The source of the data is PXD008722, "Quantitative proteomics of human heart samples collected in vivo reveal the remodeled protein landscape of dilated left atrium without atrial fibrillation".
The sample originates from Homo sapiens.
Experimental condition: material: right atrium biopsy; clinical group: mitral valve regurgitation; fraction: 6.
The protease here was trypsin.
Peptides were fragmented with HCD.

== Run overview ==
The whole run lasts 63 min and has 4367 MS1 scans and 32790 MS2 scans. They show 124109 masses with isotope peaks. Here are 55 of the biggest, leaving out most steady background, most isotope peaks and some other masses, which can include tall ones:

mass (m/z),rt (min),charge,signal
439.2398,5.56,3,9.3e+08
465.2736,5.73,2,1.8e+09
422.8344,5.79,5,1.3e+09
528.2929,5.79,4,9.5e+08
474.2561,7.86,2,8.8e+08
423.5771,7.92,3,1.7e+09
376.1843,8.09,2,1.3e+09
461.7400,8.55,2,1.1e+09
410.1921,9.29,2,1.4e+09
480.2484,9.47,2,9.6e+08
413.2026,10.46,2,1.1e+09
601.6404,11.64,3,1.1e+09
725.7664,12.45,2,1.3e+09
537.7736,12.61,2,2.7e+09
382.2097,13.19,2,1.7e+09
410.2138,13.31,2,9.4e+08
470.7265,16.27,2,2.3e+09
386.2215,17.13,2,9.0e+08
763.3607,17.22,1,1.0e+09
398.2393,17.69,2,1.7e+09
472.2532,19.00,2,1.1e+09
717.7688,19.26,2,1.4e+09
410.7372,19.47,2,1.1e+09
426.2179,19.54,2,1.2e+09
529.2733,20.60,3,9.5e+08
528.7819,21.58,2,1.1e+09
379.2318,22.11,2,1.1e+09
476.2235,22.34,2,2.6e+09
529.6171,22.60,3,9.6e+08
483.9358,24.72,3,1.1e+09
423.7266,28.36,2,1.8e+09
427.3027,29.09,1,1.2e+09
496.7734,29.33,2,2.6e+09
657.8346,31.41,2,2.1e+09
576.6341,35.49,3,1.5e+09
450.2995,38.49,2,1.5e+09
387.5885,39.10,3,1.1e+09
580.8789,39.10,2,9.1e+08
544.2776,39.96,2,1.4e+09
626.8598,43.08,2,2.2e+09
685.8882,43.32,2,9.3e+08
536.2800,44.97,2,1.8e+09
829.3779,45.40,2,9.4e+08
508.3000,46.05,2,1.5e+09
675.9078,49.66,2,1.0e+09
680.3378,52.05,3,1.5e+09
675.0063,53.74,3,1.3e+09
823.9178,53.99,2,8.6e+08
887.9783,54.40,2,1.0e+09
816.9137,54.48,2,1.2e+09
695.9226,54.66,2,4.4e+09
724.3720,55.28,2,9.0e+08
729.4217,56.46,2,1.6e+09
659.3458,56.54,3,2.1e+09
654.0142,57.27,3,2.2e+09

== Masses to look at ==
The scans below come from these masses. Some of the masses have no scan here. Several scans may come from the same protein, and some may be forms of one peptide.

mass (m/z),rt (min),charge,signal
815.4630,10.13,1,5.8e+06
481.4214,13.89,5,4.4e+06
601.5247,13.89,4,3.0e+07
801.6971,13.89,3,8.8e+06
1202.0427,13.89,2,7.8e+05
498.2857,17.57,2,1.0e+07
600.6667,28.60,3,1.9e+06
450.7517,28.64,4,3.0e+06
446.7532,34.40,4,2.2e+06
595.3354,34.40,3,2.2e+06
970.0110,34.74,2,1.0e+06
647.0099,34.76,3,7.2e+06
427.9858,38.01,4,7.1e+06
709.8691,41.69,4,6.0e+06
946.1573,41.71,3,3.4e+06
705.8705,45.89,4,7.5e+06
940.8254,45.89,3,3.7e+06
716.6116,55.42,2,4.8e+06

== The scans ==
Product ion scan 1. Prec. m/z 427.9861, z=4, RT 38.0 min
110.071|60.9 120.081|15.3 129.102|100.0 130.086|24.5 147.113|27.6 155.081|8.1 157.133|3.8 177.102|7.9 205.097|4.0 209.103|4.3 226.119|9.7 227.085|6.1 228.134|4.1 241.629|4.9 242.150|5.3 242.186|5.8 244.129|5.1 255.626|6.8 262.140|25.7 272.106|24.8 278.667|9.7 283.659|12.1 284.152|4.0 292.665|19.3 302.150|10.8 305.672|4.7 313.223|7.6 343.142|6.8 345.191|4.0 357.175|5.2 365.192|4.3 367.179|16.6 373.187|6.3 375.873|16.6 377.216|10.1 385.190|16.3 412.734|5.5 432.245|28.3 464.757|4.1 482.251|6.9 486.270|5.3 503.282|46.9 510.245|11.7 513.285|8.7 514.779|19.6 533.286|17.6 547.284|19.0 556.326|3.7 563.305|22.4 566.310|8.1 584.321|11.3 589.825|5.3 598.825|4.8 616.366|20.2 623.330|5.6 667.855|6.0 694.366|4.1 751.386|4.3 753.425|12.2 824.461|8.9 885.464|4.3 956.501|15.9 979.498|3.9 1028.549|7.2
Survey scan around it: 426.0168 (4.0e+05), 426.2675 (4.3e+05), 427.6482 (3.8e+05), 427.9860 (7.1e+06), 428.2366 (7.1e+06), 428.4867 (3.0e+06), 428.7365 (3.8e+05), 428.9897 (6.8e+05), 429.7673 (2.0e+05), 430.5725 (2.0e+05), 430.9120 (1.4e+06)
Fragment matches: 147.11 = y_1 +K | 262.14 = y_2 +D | 432.25 = y_4 +GL | 503.28 = y_5 +A | 616.37 = y_6 +L | 753.43 = y_7 +H | 377.22 = y_7 2+ | 824.46 = y_8 +A | 412.73 = y_8 2+ | 486.27 = y_9 2+ +F | 1028.55 = y_10 +G | 514.78 = y_10 2+ | 563.31 = y_11 2+ +P | 375.87 = y_11 3+ | 598.83 = y_12 2+ +A | 272.11 = b_2 +C(pyrocam)K | 385.19 = b_3 +I | 513.29 = b_4 +K | 584.32 = b_5 +A | 292.67 = b_5 2+ | 885.46 = b_8 +PGF | 956.50 = b_9 +A | 547.28 = b_10 2+ +H | 365.19 = b_10 3+ | 667.86 = b_13 2+ +LAG | 129.10 = y_1-H2O | 130.09 = y_1-NH3 | 244.13 = y_2-H2O | 367.18 = b_3-H2O | 566.31 = b_5-H2O | 283.66 = b_5-H2O 2+ | 284.15 = b_5-NH3 2+ | 556.33 = a_5 | 155.08 = int(PG) | 177.10 = int(GF-CO) | 205.10 = int(GF) | 209.10 = int(AH) | 226.12 = int(APG) | 242.15 = int(LAG) | 242.19 = int(KI) | 302.15 = int(PGF) | 313.22 = int(IKA) | 357.18 = int(AGLD) | 373.19 = int(APGF) | 510.25 = int(PGFAH) | 623.33 = int(PGFAHL) | 110.07 = imm H | 120.08 = imm F
Candidate peptides: {"C(pyrocam)KIKAPGFAHLAGLDK": 0.75, "anything else": 0.25}

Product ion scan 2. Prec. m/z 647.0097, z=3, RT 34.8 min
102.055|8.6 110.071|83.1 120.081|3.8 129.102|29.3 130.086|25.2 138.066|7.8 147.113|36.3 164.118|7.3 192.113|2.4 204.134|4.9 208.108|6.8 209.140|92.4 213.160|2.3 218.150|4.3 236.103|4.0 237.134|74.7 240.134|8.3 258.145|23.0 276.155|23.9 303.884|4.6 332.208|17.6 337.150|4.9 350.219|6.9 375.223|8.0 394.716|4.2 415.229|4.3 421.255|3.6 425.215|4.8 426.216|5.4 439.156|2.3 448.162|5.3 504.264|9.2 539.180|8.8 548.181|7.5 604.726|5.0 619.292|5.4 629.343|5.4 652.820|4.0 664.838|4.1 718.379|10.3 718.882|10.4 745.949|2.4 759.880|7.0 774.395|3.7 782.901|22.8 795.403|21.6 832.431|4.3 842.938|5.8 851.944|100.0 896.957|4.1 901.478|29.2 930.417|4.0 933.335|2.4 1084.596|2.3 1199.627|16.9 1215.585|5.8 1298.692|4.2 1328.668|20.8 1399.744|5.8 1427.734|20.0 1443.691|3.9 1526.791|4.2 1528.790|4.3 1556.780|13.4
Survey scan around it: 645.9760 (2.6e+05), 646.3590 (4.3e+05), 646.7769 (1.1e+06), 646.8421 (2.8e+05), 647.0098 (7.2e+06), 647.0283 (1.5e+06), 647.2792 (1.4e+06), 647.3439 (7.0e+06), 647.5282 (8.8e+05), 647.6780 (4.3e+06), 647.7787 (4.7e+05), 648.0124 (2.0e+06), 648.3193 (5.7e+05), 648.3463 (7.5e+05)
Fragment matches: 147.11 = y_1 +K | 276.16 = y_2 +E | 375.22 = y_3 +V | 504.26 = y_4 +E | 619.29 = y_5 +D | 652.82 = y_11 2+ | 759.88 = y_13 2+ +TL | 795.40 = y_14 2+ +A | 851.94 = y_15 2+ +L | 901.48 = y_16 2+ +V | 237.13 = b_2 +HV | 350.22 = b_3 +L | 421.26 = b_4 +A | 718.38 = b_13 2+ | 782.90 = b_14 2+ +E | 832.43 = b_15 2+ +V | 896.96 = b_16 2+ +E | 129.10 = y_1-H2O | 130.09 = y_1-NH3 | 258.15 = y_2-H2O | 842.94 = y_15-H2O 2+ | 332.21 = b_3-H2O | 774.40 = b_14-NH3 2+ | 209.14 = a_2 | 213.16 = int(VL) | 102.06 = imm E | 110.07 = imm H | 718.88 = b_13 2+ 13C
Candidate peptides: {"HVLATLGERLTEDEVEK": 0.99}

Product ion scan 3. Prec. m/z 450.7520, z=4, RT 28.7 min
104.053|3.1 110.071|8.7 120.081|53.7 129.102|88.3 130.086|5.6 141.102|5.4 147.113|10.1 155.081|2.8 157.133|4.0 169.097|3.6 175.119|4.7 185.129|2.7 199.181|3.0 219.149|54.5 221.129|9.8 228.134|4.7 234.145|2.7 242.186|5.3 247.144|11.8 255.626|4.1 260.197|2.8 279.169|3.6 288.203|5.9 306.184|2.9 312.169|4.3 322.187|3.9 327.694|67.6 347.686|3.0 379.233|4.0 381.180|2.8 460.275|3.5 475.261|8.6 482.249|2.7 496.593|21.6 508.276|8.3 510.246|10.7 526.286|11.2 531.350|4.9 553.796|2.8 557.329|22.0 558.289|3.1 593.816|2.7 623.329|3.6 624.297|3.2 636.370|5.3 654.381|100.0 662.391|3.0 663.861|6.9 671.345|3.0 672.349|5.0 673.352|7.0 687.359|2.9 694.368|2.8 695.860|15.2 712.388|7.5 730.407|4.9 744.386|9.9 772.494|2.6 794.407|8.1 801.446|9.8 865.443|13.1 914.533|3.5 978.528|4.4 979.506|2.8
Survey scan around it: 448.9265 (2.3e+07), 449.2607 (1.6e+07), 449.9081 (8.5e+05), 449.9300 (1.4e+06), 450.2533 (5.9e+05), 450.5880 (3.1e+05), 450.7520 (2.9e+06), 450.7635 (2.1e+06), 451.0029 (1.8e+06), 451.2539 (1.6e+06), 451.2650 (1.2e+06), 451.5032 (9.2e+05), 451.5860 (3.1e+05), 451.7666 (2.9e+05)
Fragment matches: 147.11 = y_1 +K | 234.15 = y_2 +S | 381.18 = y_3 +M(ox) | 624.30 = y_5 +DK | 794.41 = y_7 +GL | 865.44 = y_8 +A | 978.53 = y_9 +L | 593.82 = y_11 2+ +AH | 695.86 = y_13 2+ +GF | 744.39 = y_14 2+ +P | 496.59 = y_14 3+ | 242.19 = b_2 +IK | 129.10 = y_1-H2O | 130.09 = y_1-NH3 | 730.41 = y_7-CH4SO | 801.45 = y_8-CH4SO | 914.53 = y_9-CH4SO | 663.86 = y_13-CH4SO 2+ | 712.39 = y_14-CH4SO 2+ | 322.19 = int(AHL) | 510.25 = int(PGFAH) | 623.33 = int(PGFAHL) | 104.05 = imm M | 110.07 = imm H | 120.08 = imm F
Candidate peptides: {"IKAPGFAHLAGLDKM(ox)SK": 0.99}

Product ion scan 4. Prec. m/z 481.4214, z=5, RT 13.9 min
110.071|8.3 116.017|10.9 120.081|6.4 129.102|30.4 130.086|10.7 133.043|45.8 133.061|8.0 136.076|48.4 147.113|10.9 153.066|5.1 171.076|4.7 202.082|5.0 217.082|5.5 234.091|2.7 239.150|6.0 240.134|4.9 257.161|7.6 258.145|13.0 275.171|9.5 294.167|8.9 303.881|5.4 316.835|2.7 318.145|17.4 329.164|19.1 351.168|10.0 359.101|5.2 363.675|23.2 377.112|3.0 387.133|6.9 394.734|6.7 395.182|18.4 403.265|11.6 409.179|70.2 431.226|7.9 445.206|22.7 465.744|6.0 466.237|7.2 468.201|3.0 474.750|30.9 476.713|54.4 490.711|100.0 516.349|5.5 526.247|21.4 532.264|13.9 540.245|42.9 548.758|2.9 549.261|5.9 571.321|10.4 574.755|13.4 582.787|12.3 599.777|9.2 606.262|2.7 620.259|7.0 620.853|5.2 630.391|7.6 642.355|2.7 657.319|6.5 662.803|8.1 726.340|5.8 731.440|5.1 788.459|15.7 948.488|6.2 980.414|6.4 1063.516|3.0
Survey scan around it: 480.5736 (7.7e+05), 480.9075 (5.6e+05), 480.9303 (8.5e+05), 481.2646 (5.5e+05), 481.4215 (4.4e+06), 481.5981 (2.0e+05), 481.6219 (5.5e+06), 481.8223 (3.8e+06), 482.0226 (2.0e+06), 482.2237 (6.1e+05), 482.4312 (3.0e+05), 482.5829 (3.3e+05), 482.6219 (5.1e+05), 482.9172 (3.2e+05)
Fragment matches: 147.11 = y_1 +K | 275.17 = y_2 +Q | 403.27 = y_3 +K | 516.35 = y_4 +L | 630.39 = y_5 +N | 731.44 = y_6 +T | 788.46 = y_7 +G | 394.73 = y_7 2+ | 948.49 = y_8 +C(cam) | 474.75 = y_8 2+ | 316.84 = y_8 3+ | 1063.52 = y_9 +D | 532.26 = y_9 2+ | 582.79 = y_10 2+ +T | 662.80 = y_11 2+ +C(cam) | 294.17 = b_2 +HR | 431.23 = b_3 +H | 657.32 = b_5 +PE | 329.16 = b_5 2+ | 409.18 = b_6 2+ +C(cam) | 980.41 = b_7 +Y | 490.71 = b_7 2+ | 540.25 = b_8 2+ +V | 620.26 = b_9 2+ +C(cam) | 129.10 = y_1-H2O | 130.09 = y_1-NH3 | 257.16 = y_2-H2O | 258.15 = y_2-NH3 | 465.74 = y_8-H2O 2+ | 466.24 = y_8-NH3 2+ | 217.08 = int(TD) | 359.10 = int(C(cam)TD-H2O) | 377.11 = int(C(cam)TD) | 387.13 = int(PEC(cam)) | 110.07 = imm H | 133.04 = imm C(cam) | 136.08 = imm Y
Candidate peptides: {"HRHPEC(cam)YVC(cam)TDC(cam)GTNLKQK": 0.99}

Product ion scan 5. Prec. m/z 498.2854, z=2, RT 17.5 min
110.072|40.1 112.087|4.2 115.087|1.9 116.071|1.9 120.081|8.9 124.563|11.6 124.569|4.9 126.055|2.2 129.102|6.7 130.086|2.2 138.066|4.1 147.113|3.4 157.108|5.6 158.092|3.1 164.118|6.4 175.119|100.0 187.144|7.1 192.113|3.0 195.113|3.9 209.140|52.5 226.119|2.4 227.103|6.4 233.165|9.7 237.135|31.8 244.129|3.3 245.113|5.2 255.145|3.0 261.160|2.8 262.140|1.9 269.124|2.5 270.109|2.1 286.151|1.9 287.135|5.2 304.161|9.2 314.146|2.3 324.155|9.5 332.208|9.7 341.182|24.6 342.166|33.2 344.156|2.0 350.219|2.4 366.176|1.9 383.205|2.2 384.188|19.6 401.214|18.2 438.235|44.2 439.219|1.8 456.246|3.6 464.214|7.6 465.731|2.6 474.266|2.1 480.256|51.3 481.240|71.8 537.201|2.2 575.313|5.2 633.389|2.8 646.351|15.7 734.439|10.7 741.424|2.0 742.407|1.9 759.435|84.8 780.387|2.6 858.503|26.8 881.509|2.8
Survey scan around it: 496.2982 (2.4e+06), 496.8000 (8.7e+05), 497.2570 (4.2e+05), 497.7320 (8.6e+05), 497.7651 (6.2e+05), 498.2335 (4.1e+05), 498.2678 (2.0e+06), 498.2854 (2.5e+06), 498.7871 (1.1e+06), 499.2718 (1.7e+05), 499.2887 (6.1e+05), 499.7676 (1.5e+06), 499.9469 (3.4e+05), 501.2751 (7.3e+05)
Fragment matches: 175.12 = y_1 +R | 304.16 = y_2 +E | 474.27 = y_4 +LG | 575.31 = y_5 +T | 646.35 = y_6 +A | 759.44 = y_7 +L | 858.50 = y_8 +V | 237.14 = b_2 +HV | 350.22 = b_3 +L | 157.11 = y_1-H2O | 158.09 = y_1-NH3 | 286.15 = y_2-H2O | 287.14 = y_2-NH3 | 344.16 = y_3-NH3 | 741.42 = y_7-H2O | 742.41 = y_7-NH3 | 332.21 = b_3-H2O | 209.14 = a_2 | 110.07 = imm H | 112.09 = imm R-NH3
Candidate peptides: {"HVLATLGER": 0.99}

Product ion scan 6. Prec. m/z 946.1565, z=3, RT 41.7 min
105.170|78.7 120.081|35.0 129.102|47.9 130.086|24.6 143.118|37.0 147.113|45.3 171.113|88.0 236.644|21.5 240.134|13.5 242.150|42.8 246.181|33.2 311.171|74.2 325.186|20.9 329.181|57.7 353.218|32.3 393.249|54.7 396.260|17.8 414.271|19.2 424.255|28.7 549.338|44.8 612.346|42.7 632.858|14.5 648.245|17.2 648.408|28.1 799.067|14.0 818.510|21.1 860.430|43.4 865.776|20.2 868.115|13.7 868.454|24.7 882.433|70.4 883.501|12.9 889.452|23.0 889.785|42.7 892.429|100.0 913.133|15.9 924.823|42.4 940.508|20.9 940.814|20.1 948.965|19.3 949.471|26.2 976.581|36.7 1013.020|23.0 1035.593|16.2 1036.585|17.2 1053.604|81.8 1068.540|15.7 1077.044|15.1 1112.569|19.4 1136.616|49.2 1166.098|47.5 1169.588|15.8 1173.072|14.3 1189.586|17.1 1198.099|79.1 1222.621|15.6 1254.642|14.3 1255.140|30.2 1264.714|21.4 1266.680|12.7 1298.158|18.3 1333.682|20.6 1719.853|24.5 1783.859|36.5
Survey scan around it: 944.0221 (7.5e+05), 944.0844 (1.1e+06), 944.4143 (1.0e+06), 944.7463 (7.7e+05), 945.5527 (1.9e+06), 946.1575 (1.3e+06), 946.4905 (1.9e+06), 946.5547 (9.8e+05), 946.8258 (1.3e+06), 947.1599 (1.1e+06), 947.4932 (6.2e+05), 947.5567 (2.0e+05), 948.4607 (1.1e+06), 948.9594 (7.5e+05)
Fragment matches: 147.11 = y_1 +K | 246.18 = y_2 +V | 393.25 = y_3 +F | 549.34 = y_5 +GV | 648.41 = y_6 +V | 818.51 = y_8 +GI | 976.58 = y_10 +GT | 1136.62 = y_11 +C(cam) | 1264.71 = y_12 +K | 632.86 = y_12 2+ | 1783.86 = y_16 | 892.43 = y_16 2+ | 948.97 = y_17 2+ +L | 1013.02 = y_18 2+ +K | 1077.04 = y_19 2+ +Q | 1112.57 = y_20 2+ +A | 1169.59 = y_21 2+ +N | 1198.10 = y_22 2+ +G | 1254.64 = y_23 2+ +I | 1298.16 = y_24 2+ +S | 865.78 = y_24 3+ | 1333.68 = y_25 2+ +A | 889.45 = y_25 3+ | 913.13 = y_26 3+ +A | 171.11 = b_2 +VA | 242.15 = b_3 +A | 329.18 = b_4 +S | 1053.60 = b_11 | 1173.07 = b_23 2+ | 129.10 = y_1-H2O | 130.09 = y_1-NH3 | 1719.85 = y_16-CH4SO | 860.43 = y_16-CH4SO 2+ | 1068.54 = y_19-NH3 2+ | 1166.10 = y_22-CH4SO 2+ | 1189.59 = y_22-NH3 2+ | 311.17 = b_4-H2O | 424.26 = b_5-H2O | 1035.59 = b_11-H2O | 1036.59 = b_11-NH3 | 143.12 = a_2 | 924.82 = precursor-CH4SO 3+ | 648.25 = int(PM(ox)C(cam)DK) | 120.08 = imm F | 889.79 = y_25 3+ 13C | 949.47 = y_17 2+ 13C | 1255.14 = y_23 2+ 13C
Candidate peptides: {"VAASIGNAQKLPM(ox)C(cam)DKC(cam)GTGIVGVFVK": 0.99}

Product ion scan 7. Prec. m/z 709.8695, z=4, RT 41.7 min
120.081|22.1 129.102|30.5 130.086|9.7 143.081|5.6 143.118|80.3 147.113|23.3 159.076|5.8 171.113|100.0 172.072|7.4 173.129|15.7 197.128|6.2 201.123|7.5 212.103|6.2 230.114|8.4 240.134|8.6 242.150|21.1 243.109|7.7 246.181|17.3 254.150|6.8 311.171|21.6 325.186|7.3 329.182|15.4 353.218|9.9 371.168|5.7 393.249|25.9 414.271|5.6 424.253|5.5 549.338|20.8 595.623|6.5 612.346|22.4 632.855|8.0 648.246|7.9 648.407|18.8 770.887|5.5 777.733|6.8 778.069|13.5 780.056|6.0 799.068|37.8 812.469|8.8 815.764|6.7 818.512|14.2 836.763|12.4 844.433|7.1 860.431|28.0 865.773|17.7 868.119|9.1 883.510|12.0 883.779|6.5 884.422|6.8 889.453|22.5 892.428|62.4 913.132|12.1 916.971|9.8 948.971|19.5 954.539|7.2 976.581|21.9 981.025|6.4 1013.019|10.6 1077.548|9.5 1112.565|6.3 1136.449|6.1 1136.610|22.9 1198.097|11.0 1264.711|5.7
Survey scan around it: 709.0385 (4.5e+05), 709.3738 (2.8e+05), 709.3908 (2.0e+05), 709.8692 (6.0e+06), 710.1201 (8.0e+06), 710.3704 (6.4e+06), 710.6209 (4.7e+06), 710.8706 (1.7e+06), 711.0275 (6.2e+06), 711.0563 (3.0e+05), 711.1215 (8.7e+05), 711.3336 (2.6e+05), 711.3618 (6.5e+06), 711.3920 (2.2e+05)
The same neutral mass as scan 6, at another charge and at about the same time. Recurring here: scan 6's y_16 2+, y_17 2+, y_18 2+, y_20 2+, y_22 2+, y_24 3+, y_25 3+ and y_26 3+.
Fragment matches: 147.11 = y_1 +K | 246.18 = y_2 +V | 393.25 = y_3 +F | 197.13 = y_3 2+ | 549.34 = y_5 +GV | 648.41 = y_6 +V | 818.51 = y_8 +GI | 976.58 = y_10 +GT | 1136.61 = y_11 +C(cam) | 1264.71 = y_12 +K | 632.86 = y_12 2+ | 892.43 = y_16 2+ | 948.97 = y_17 2+ +L | 1013.02 = y_18 2+ +K | 1112.57 = y_20 2+ +AQ | 780.06 = y_21 3+ +N | 1198.10 = y_22 2+ +G | 799.07 = y_22 3+ | 836.76 = y_23 3+ +I | 865.77 = y_24 3+ +S | 889.45 = y_25 3+ +A | 913.13 = y_26 3+ +A | 171.11 = b_2 +VA | 242.15 = b_3 +A | 329.18 = b_4 +S | 129.10 = y_1-H2O | 130.09 = y_1-NH3 | 860.43 = y_16-CH4SO 2+ | 916.97 = y_17-CH4SO 2+ | 981.03 = y_18-CH4SO 2+ | 311.17 = b_4-H2O | 424.25 = b_5-H2O | 143.12 = a_2 | 143.08 = int(AA) | 159.08 = int(AS) | 172.07 = int(GN) | 173.13 = int(SI-CO) | 201.12 = int(SI) | 212.10 = int(AAS-H2O) | 230.11 = int(AAS) | 243.11 = int(GNA) | 371.17 = int(GNAQ) | 648.25 = int(PM(ox)C(cam)DK) | 120.08 = imm F
Candidate peptides: {"VAASIGNAQKLPM(ox)C(cam)DKC(cam)GTGIVGVFVK": 0.99}

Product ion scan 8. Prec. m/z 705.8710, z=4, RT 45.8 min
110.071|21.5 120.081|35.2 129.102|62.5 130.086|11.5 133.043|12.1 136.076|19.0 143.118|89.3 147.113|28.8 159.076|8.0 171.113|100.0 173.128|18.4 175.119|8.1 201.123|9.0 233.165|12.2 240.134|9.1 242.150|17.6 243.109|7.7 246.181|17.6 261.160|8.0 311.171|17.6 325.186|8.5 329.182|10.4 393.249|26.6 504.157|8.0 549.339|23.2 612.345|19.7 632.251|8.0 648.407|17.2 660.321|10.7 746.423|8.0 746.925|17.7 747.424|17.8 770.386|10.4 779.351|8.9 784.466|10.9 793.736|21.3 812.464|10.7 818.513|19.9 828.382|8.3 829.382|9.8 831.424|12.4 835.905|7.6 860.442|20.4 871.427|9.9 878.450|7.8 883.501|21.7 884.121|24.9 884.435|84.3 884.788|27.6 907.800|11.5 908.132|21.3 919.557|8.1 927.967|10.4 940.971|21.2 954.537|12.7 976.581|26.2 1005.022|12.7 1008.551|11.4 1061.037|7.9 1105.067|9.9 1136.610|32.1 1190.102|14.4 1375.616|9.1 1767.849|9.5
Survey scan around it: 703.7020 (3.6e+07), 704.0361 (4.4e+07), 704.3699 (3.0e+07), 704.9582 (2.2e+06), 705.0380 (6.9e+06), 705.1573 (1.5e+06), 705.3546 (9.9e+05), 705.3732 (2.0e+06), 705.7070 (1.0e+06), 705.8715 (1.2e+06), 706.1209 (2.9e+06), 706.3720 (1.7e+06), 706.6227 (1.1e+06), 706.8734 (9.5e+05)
Against scan 6, this peptide measures about 15.99 Da lighter. The peaks in common include that scan's y_1, y_2, y_3, y_5, y_6, y_8, y_10 and y_11. Moved by the same mass, divided by the ion's charge: scan 6's y_16 to 1767.85, y_16 2+ to 884.44, y_17 2+ to 940.97, y_18 2+ to 1005.02, y_22 2+ to 1190.10.
Fragment matches: 147.11 = y_1 +K | 246.18 = y_2 +V | 393.25 = y_3 +F | 549.34 = y_5 +GV | 648.41 = y_6 +V | 818.51 = y_8 +GI | 919.56 = y_9 +T | 976.58 = y_10 +G | 1136.61 = y_11 +C(cam) | 770.39 = y_14 2+ +C(cam)DK | 835.91 = y_15 2+ +M | 1767.85 = y_16 +P | 884.44 = y_16 2+ | 940.97 = y_17 2+ +L | 1005.02 = y_18 2+ +K | 1190.10 = y_22 2+ | 793.74 = y_22 3+ | 831.42 = y_23 3+ +I | 860.44 = y_24 3+ +S | 884.12 = y_25 3+ +A | 907.80 = y_26 3+ +A | 171.11 = b_2 +VA | 242.15 = b_3 +A | 329.18 = b_4 +S | 129.10 = y_1-H2O | 130.09 = y_1-NH3 | 311.17 = b_4-H2O | 143.12 = a_2 | 159.08 = int(AS) | 173.13 = int(SI-CO) | 201.12 = int(SI) | 243.11 = int(GNA) | 504.16 = int(PMC(cam)D) | 632.25 = int(PMC(cam)DK) | 120.08 = imm F | 133.04 = imm C(cam) | 908.13 = y_26 3+ 13C
Candidate peptides: {"VAASIGNAQKLPMC(cam)DKC(cam)GTGIVGVFVK": 0.99}

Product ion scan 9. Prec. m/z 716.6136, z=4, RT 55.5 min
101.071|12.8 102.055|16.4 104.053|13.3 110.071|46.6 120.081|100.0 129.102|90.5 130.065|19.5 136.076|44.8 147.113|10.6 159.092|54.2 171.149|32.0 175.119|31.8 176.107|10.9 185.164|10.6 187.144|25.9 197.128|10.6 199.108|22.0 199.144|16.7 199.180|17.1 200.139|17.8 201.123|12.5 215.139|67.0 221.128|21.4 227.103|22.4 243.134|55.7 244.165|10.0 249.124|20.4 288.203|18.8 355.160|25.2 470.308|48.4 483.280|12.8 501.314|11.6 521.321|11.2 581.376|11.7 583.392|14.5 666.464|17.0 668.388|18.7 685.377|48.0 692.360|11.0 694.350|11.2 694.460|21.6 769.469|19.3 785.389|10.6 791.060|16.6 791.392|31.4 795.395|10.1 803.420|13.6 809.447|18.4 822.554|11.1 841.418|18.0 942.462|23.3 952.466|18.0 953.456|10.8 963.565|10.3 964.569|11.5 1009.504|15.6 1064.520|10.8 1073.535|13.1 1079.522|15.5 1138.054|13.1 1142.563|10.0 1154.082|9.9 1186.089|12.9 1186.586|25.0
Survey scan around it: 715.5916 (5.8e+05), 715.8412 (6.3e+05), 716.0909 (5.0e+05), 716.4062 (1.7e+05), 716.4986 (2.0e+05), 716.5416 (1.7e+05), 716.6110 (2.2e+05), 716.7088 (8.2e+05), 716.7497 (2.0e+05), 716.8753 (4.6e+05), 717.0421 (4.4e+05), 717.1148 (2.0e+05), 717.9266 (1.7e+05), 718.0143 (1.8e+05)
Fragment matches: 147.11 = y_1 +K | 244.17 = y_2 +P | 501.31 = y_4 +RT | 952.47 = y_15 2+ | 1186.09 = y_19 2+ | 791.06 = y_19 3+ | 243.13 = b_2 +IE | 129.10 = y_1-H2O | 1064.52 = y_17-NH3 2+ | 1154.08 = y_19-CH4SO 2+ | 215.14 = a_2 | 355.16 = int(PEQ) | 101.07 = imm Q | 102.06 = imm E | 104.05 = imm M | 120.08 = imm F | 791.39 = y_19 3+ 13C | 1186.59 = y_19 2+ 13C
Candidate peptides: {"IEFTPEQIEEFKEAFM(ox)LFDRTPK with an M+2 precursor": 0.50, "anything else": 0.50}

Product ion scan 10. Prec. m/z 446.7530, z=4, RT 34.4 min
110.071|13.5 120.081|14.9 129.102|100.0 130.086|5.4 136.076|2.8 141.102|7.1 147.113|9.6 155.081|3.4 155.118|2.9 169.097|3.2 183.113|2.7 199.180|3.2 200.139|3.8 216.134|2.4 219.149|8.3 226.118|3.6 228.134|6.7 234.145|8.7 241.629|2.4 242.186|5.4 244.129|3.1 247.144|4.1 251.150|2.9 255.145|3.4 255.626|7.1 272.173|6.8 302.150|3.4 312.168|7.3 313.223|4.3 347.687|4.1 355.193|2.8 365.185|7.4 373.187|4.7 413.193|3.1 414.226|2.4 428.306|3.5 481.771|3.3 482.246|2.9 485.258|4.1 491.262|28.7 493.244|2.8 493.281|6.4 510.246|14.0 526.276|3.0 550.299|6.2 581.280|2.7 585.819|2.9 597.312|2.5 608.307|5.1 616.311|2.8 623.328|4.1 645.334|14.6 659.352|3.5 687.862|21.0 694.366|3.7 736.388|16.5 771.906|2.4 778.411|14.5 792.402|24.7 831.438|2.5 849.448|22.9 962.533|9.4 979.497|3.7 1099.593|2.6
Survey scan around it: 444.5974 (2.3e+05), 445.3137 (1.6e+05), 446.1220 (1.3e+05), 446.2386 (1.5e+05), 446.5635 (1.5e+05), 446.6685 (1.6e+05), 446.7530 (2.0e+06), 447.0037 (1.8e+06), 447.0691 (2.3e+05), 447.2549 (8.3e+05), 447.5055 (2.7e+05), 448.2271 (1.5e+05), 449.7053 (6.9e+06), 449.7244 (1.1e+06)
Against scan 3, the neutral mass is about 16.00 Da lighter. Recurring here: scan 3's b_2, y_1 and y_2. Moved by the same mass: scan 3's y_3 to 365.19, y_5 to 608.31, y_7 to 778.41, y_8 to 849.45, y_9 to 962.53.
Fragment matches: 147.11 = y_1 +K | 234.15 = y_2 +S | 365.19 = y_3 +M | 493.28 = y_4 +K | 247.14 = y_4 2+ | 608.31 = y_5 +D | 778.41 = y_7 +GL | 849.45 = y_8 +A | 962.53 = y_9 +L | 481.77 = y_9 2+ | 1099.59 = y_10 +H | 550.30 = y_10 2+ | 585.82 = y_11 2+ +A | 659.35 = y_12 2+ +F | 687.86 = y_13 2+ +G | 736.39 = y_14 2+ +P | 491.26 = y_14 3+ | 771.91 = y_15 2+ +A | 242.19 = b_2 +IK | 313.22 = b_3 +A | 129.10 = y_1-H2O | 130.09 = y_1-NH3 | 216.13 = y_2-H2O | 831.44 = y_8-H2O | 141.10 = int(AP-CO) | 155.08 = int(PG) | 169.10 = int(AP) | 200.14 = int(KA) | 226.12 = int(APG) | 244.13 = int(DK) | 251.15 = int(HL) | 302.15 = int(PGF) | 373.19 = int(APGF) | 413.19 = int(GFAH) | 510.25 = int(PGFAH) | 623.33 = int(PGFAHL) | 110.07 = imm H | 120.08 = imm F
Candidate peptides: {"IKAPGFAHLAGLDKMSK": 0.99}

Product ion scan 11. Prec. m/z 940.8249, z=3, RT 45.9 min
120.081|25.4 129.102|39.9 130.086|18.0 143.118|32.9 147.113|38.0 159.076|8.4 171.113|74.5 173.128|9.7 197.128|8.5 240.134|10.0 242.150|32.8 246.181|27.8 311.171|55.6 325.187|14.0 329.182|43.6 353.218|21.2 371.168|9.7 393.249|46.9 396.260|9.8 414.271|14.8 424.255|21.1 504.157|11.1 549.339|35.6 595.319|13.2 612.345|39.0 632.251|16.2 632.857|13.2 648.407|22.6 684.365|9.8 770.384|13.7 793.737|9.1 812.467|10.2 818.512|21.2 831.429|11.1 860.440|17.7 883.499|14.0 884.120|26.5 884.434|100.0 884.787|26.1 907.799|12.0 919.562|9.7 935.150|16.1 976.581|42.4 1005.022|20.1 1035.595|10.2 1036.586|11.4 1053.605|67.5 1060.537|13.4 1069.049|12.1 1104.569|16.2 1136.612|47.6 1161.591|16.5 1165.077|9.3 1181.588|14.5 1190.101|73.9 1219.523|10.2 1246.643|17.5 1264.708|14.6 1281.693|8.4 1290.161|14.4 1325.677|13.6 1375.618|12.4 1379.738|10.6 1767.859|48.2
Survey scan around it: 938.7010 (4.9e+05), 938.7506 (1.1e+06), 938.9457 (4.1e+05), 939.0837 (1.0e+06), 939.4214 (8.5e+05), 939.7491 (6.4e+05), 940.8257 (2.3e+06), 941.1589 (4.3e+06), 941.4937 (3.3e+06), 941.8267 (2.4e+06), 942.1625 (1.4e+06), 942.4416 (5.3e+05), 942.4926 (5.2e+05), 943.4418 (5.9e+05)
The same neutral mass as scan 8, in a different charge state and at about the same time. The peaks in common include scan 8's y_14 2+, y_16, y_16 2+, y_18 2+, y_22 2+, y_24 3+, y_25 3+ and y_26 3+.
Fragment matches: 147.11 = y_1 +K | 246.18 = y_2 +V | 393.25 = y_3 +F | 197.13 = y_3 2+ | 549.34 = y_5 +GV | 648.41 = y_6 +V | 818.51 = y_8 +GI | 919.56 = y_9 +T | 976.58 = y_10 +G | 1136.61 = y_11 +C(cam) | 1264.71 = y_12 +K | 632.86 = y_12 2+ | 1379.74 = y_13 +D | 770.38 = y_14 2+ +C(cam) | 1767.86 = y_16 +PM | 884.43 = y_16 2+ | 1005.02 = y_18 2+ +KL | 1069.05 = y_19 2+ +Q | 1104.57 = y_20 2+ +A | 1161.59 = y_21 2+ +N | 1190.10 = y_22 2+ +G | 1246.64 = y_23 2+ +I | 1290.16 = y_24 2+ +S | 860.44 = y_24 3+ | 1325.68 = y_25 2+ +A | 884.12 = y_25 3+ | 907.80 = y_26 3+ +A | 171.11 = b_2 +VA | 242.15 = b_3 +A | 329.18 = b_4 +S | 684.37 = b_8 | 1053.61 = b_11 +QKL | 1281.69 = b_13 +PM | 1165.08 = b_23 2+ | 129.10 = y_1-H2O | 130.09 = y_1-NH3 | 1060.54 = y_19-NH3 2+ | 1181.59 = y_22-NH3 2+ | 311.17 = b_4-H2O | 424.26 = b_5-H2O | 595.32 = b_7-H2O | 1035.60 = b_11-H2O | 1036.59 = b_11-NH3 | 143.12 = a_2 | 935.15 = precursor-NH3 3+ | 159.08 = int(AS) | 371.17 = int(GNAQ) | 504.16 = int(PMC(cam)D) | 632.25 = int(PMC(cam)DK) | 120.08 = imm F
Candidate peptides: {"VAASIGNAQKLPMC(cam)DKC(cam)GTGIVGVFVK": 0.99}

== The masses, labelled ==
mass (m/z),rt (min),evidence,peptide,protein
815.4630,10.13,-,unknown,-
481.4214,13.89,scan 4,HRHPEC(cam)YVC(cam)TDC(cam)GTNLKQK,PDLIM1
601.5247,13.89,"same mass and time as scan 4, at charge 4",HRHPEC(cam)YVC(cam)TDC(cam)GTNLKQK,PDLIM1
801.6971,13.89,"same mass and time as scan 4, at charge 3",HRHPEC(cam)YVC(cam)TDC(cam)GTNLKQK,PDLIM1
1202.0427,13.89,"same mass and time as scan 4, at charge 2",HRHPEC(cam)YVC(cam)TDC(cam)GTNLKQK,PDLIM1
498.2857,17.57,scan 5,HVLATLGER,MYL3
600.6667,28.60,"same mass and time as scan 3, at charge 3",IKAPGFAHLAGLDKM(ox)SK,NDUFS2
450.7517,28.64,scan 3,IKAPGFAHLAGLDKM(ox)SK,NDUFS2
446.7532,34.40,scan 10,IKAPGFAHLAGLDKMSK,NDUFS2
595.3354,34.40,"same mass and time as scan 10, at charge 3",IKAPGFAHLAGLDKMSK,NDUFS2
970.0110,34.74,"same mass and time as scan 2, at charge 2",HVLATLGERLTEDEVEK,MYL3
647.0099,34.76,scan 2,HVLATLGERLTEDEVEK,MYL3
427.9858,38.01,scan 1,C(pyrocam)KIKAPGFAHLAGLDK (uncertain),"NDUFS2, if the peptide is right"
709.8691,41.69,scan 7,VAASIGNAQKLPM(ox)C(cam)DKC(cam)GTGIVGVFVK,PDLIM1
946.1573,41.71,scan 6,VAASIGNAQKLPM(ox)C(cam)DKC(cam)GTGIVGVFVK,PDLIM1
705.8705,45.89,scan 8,VAASIGNAQKLPMC(cam)DKC(cam)GTGIVGVFVK,PDLIM1
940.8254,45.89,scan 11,VAASIGNAQKLPMC(cam)DKC(cam)GTGIVGVFVK,PDLIM1
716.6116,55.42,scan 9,IEFTPEQIEEFKEAFM(ox)LFDRTPK with an M+2 precursor (uncertain),"MYL3, if the peptide is right"

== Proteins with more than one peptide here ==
- Scans 2 and 5: 2 peptides of Myosin light chain 3 (MYL3, P08590). These scans cover residues 155-171 of its 195 residues. Scan 9 may belong here too.
- Scans 4, 6, 7, 8 and 11: 2 peptides of PDZ and LIM domain protein 1 (PDLIM1, O00151). These scans cover residues 247-273 and 278-296 of its 329 residues.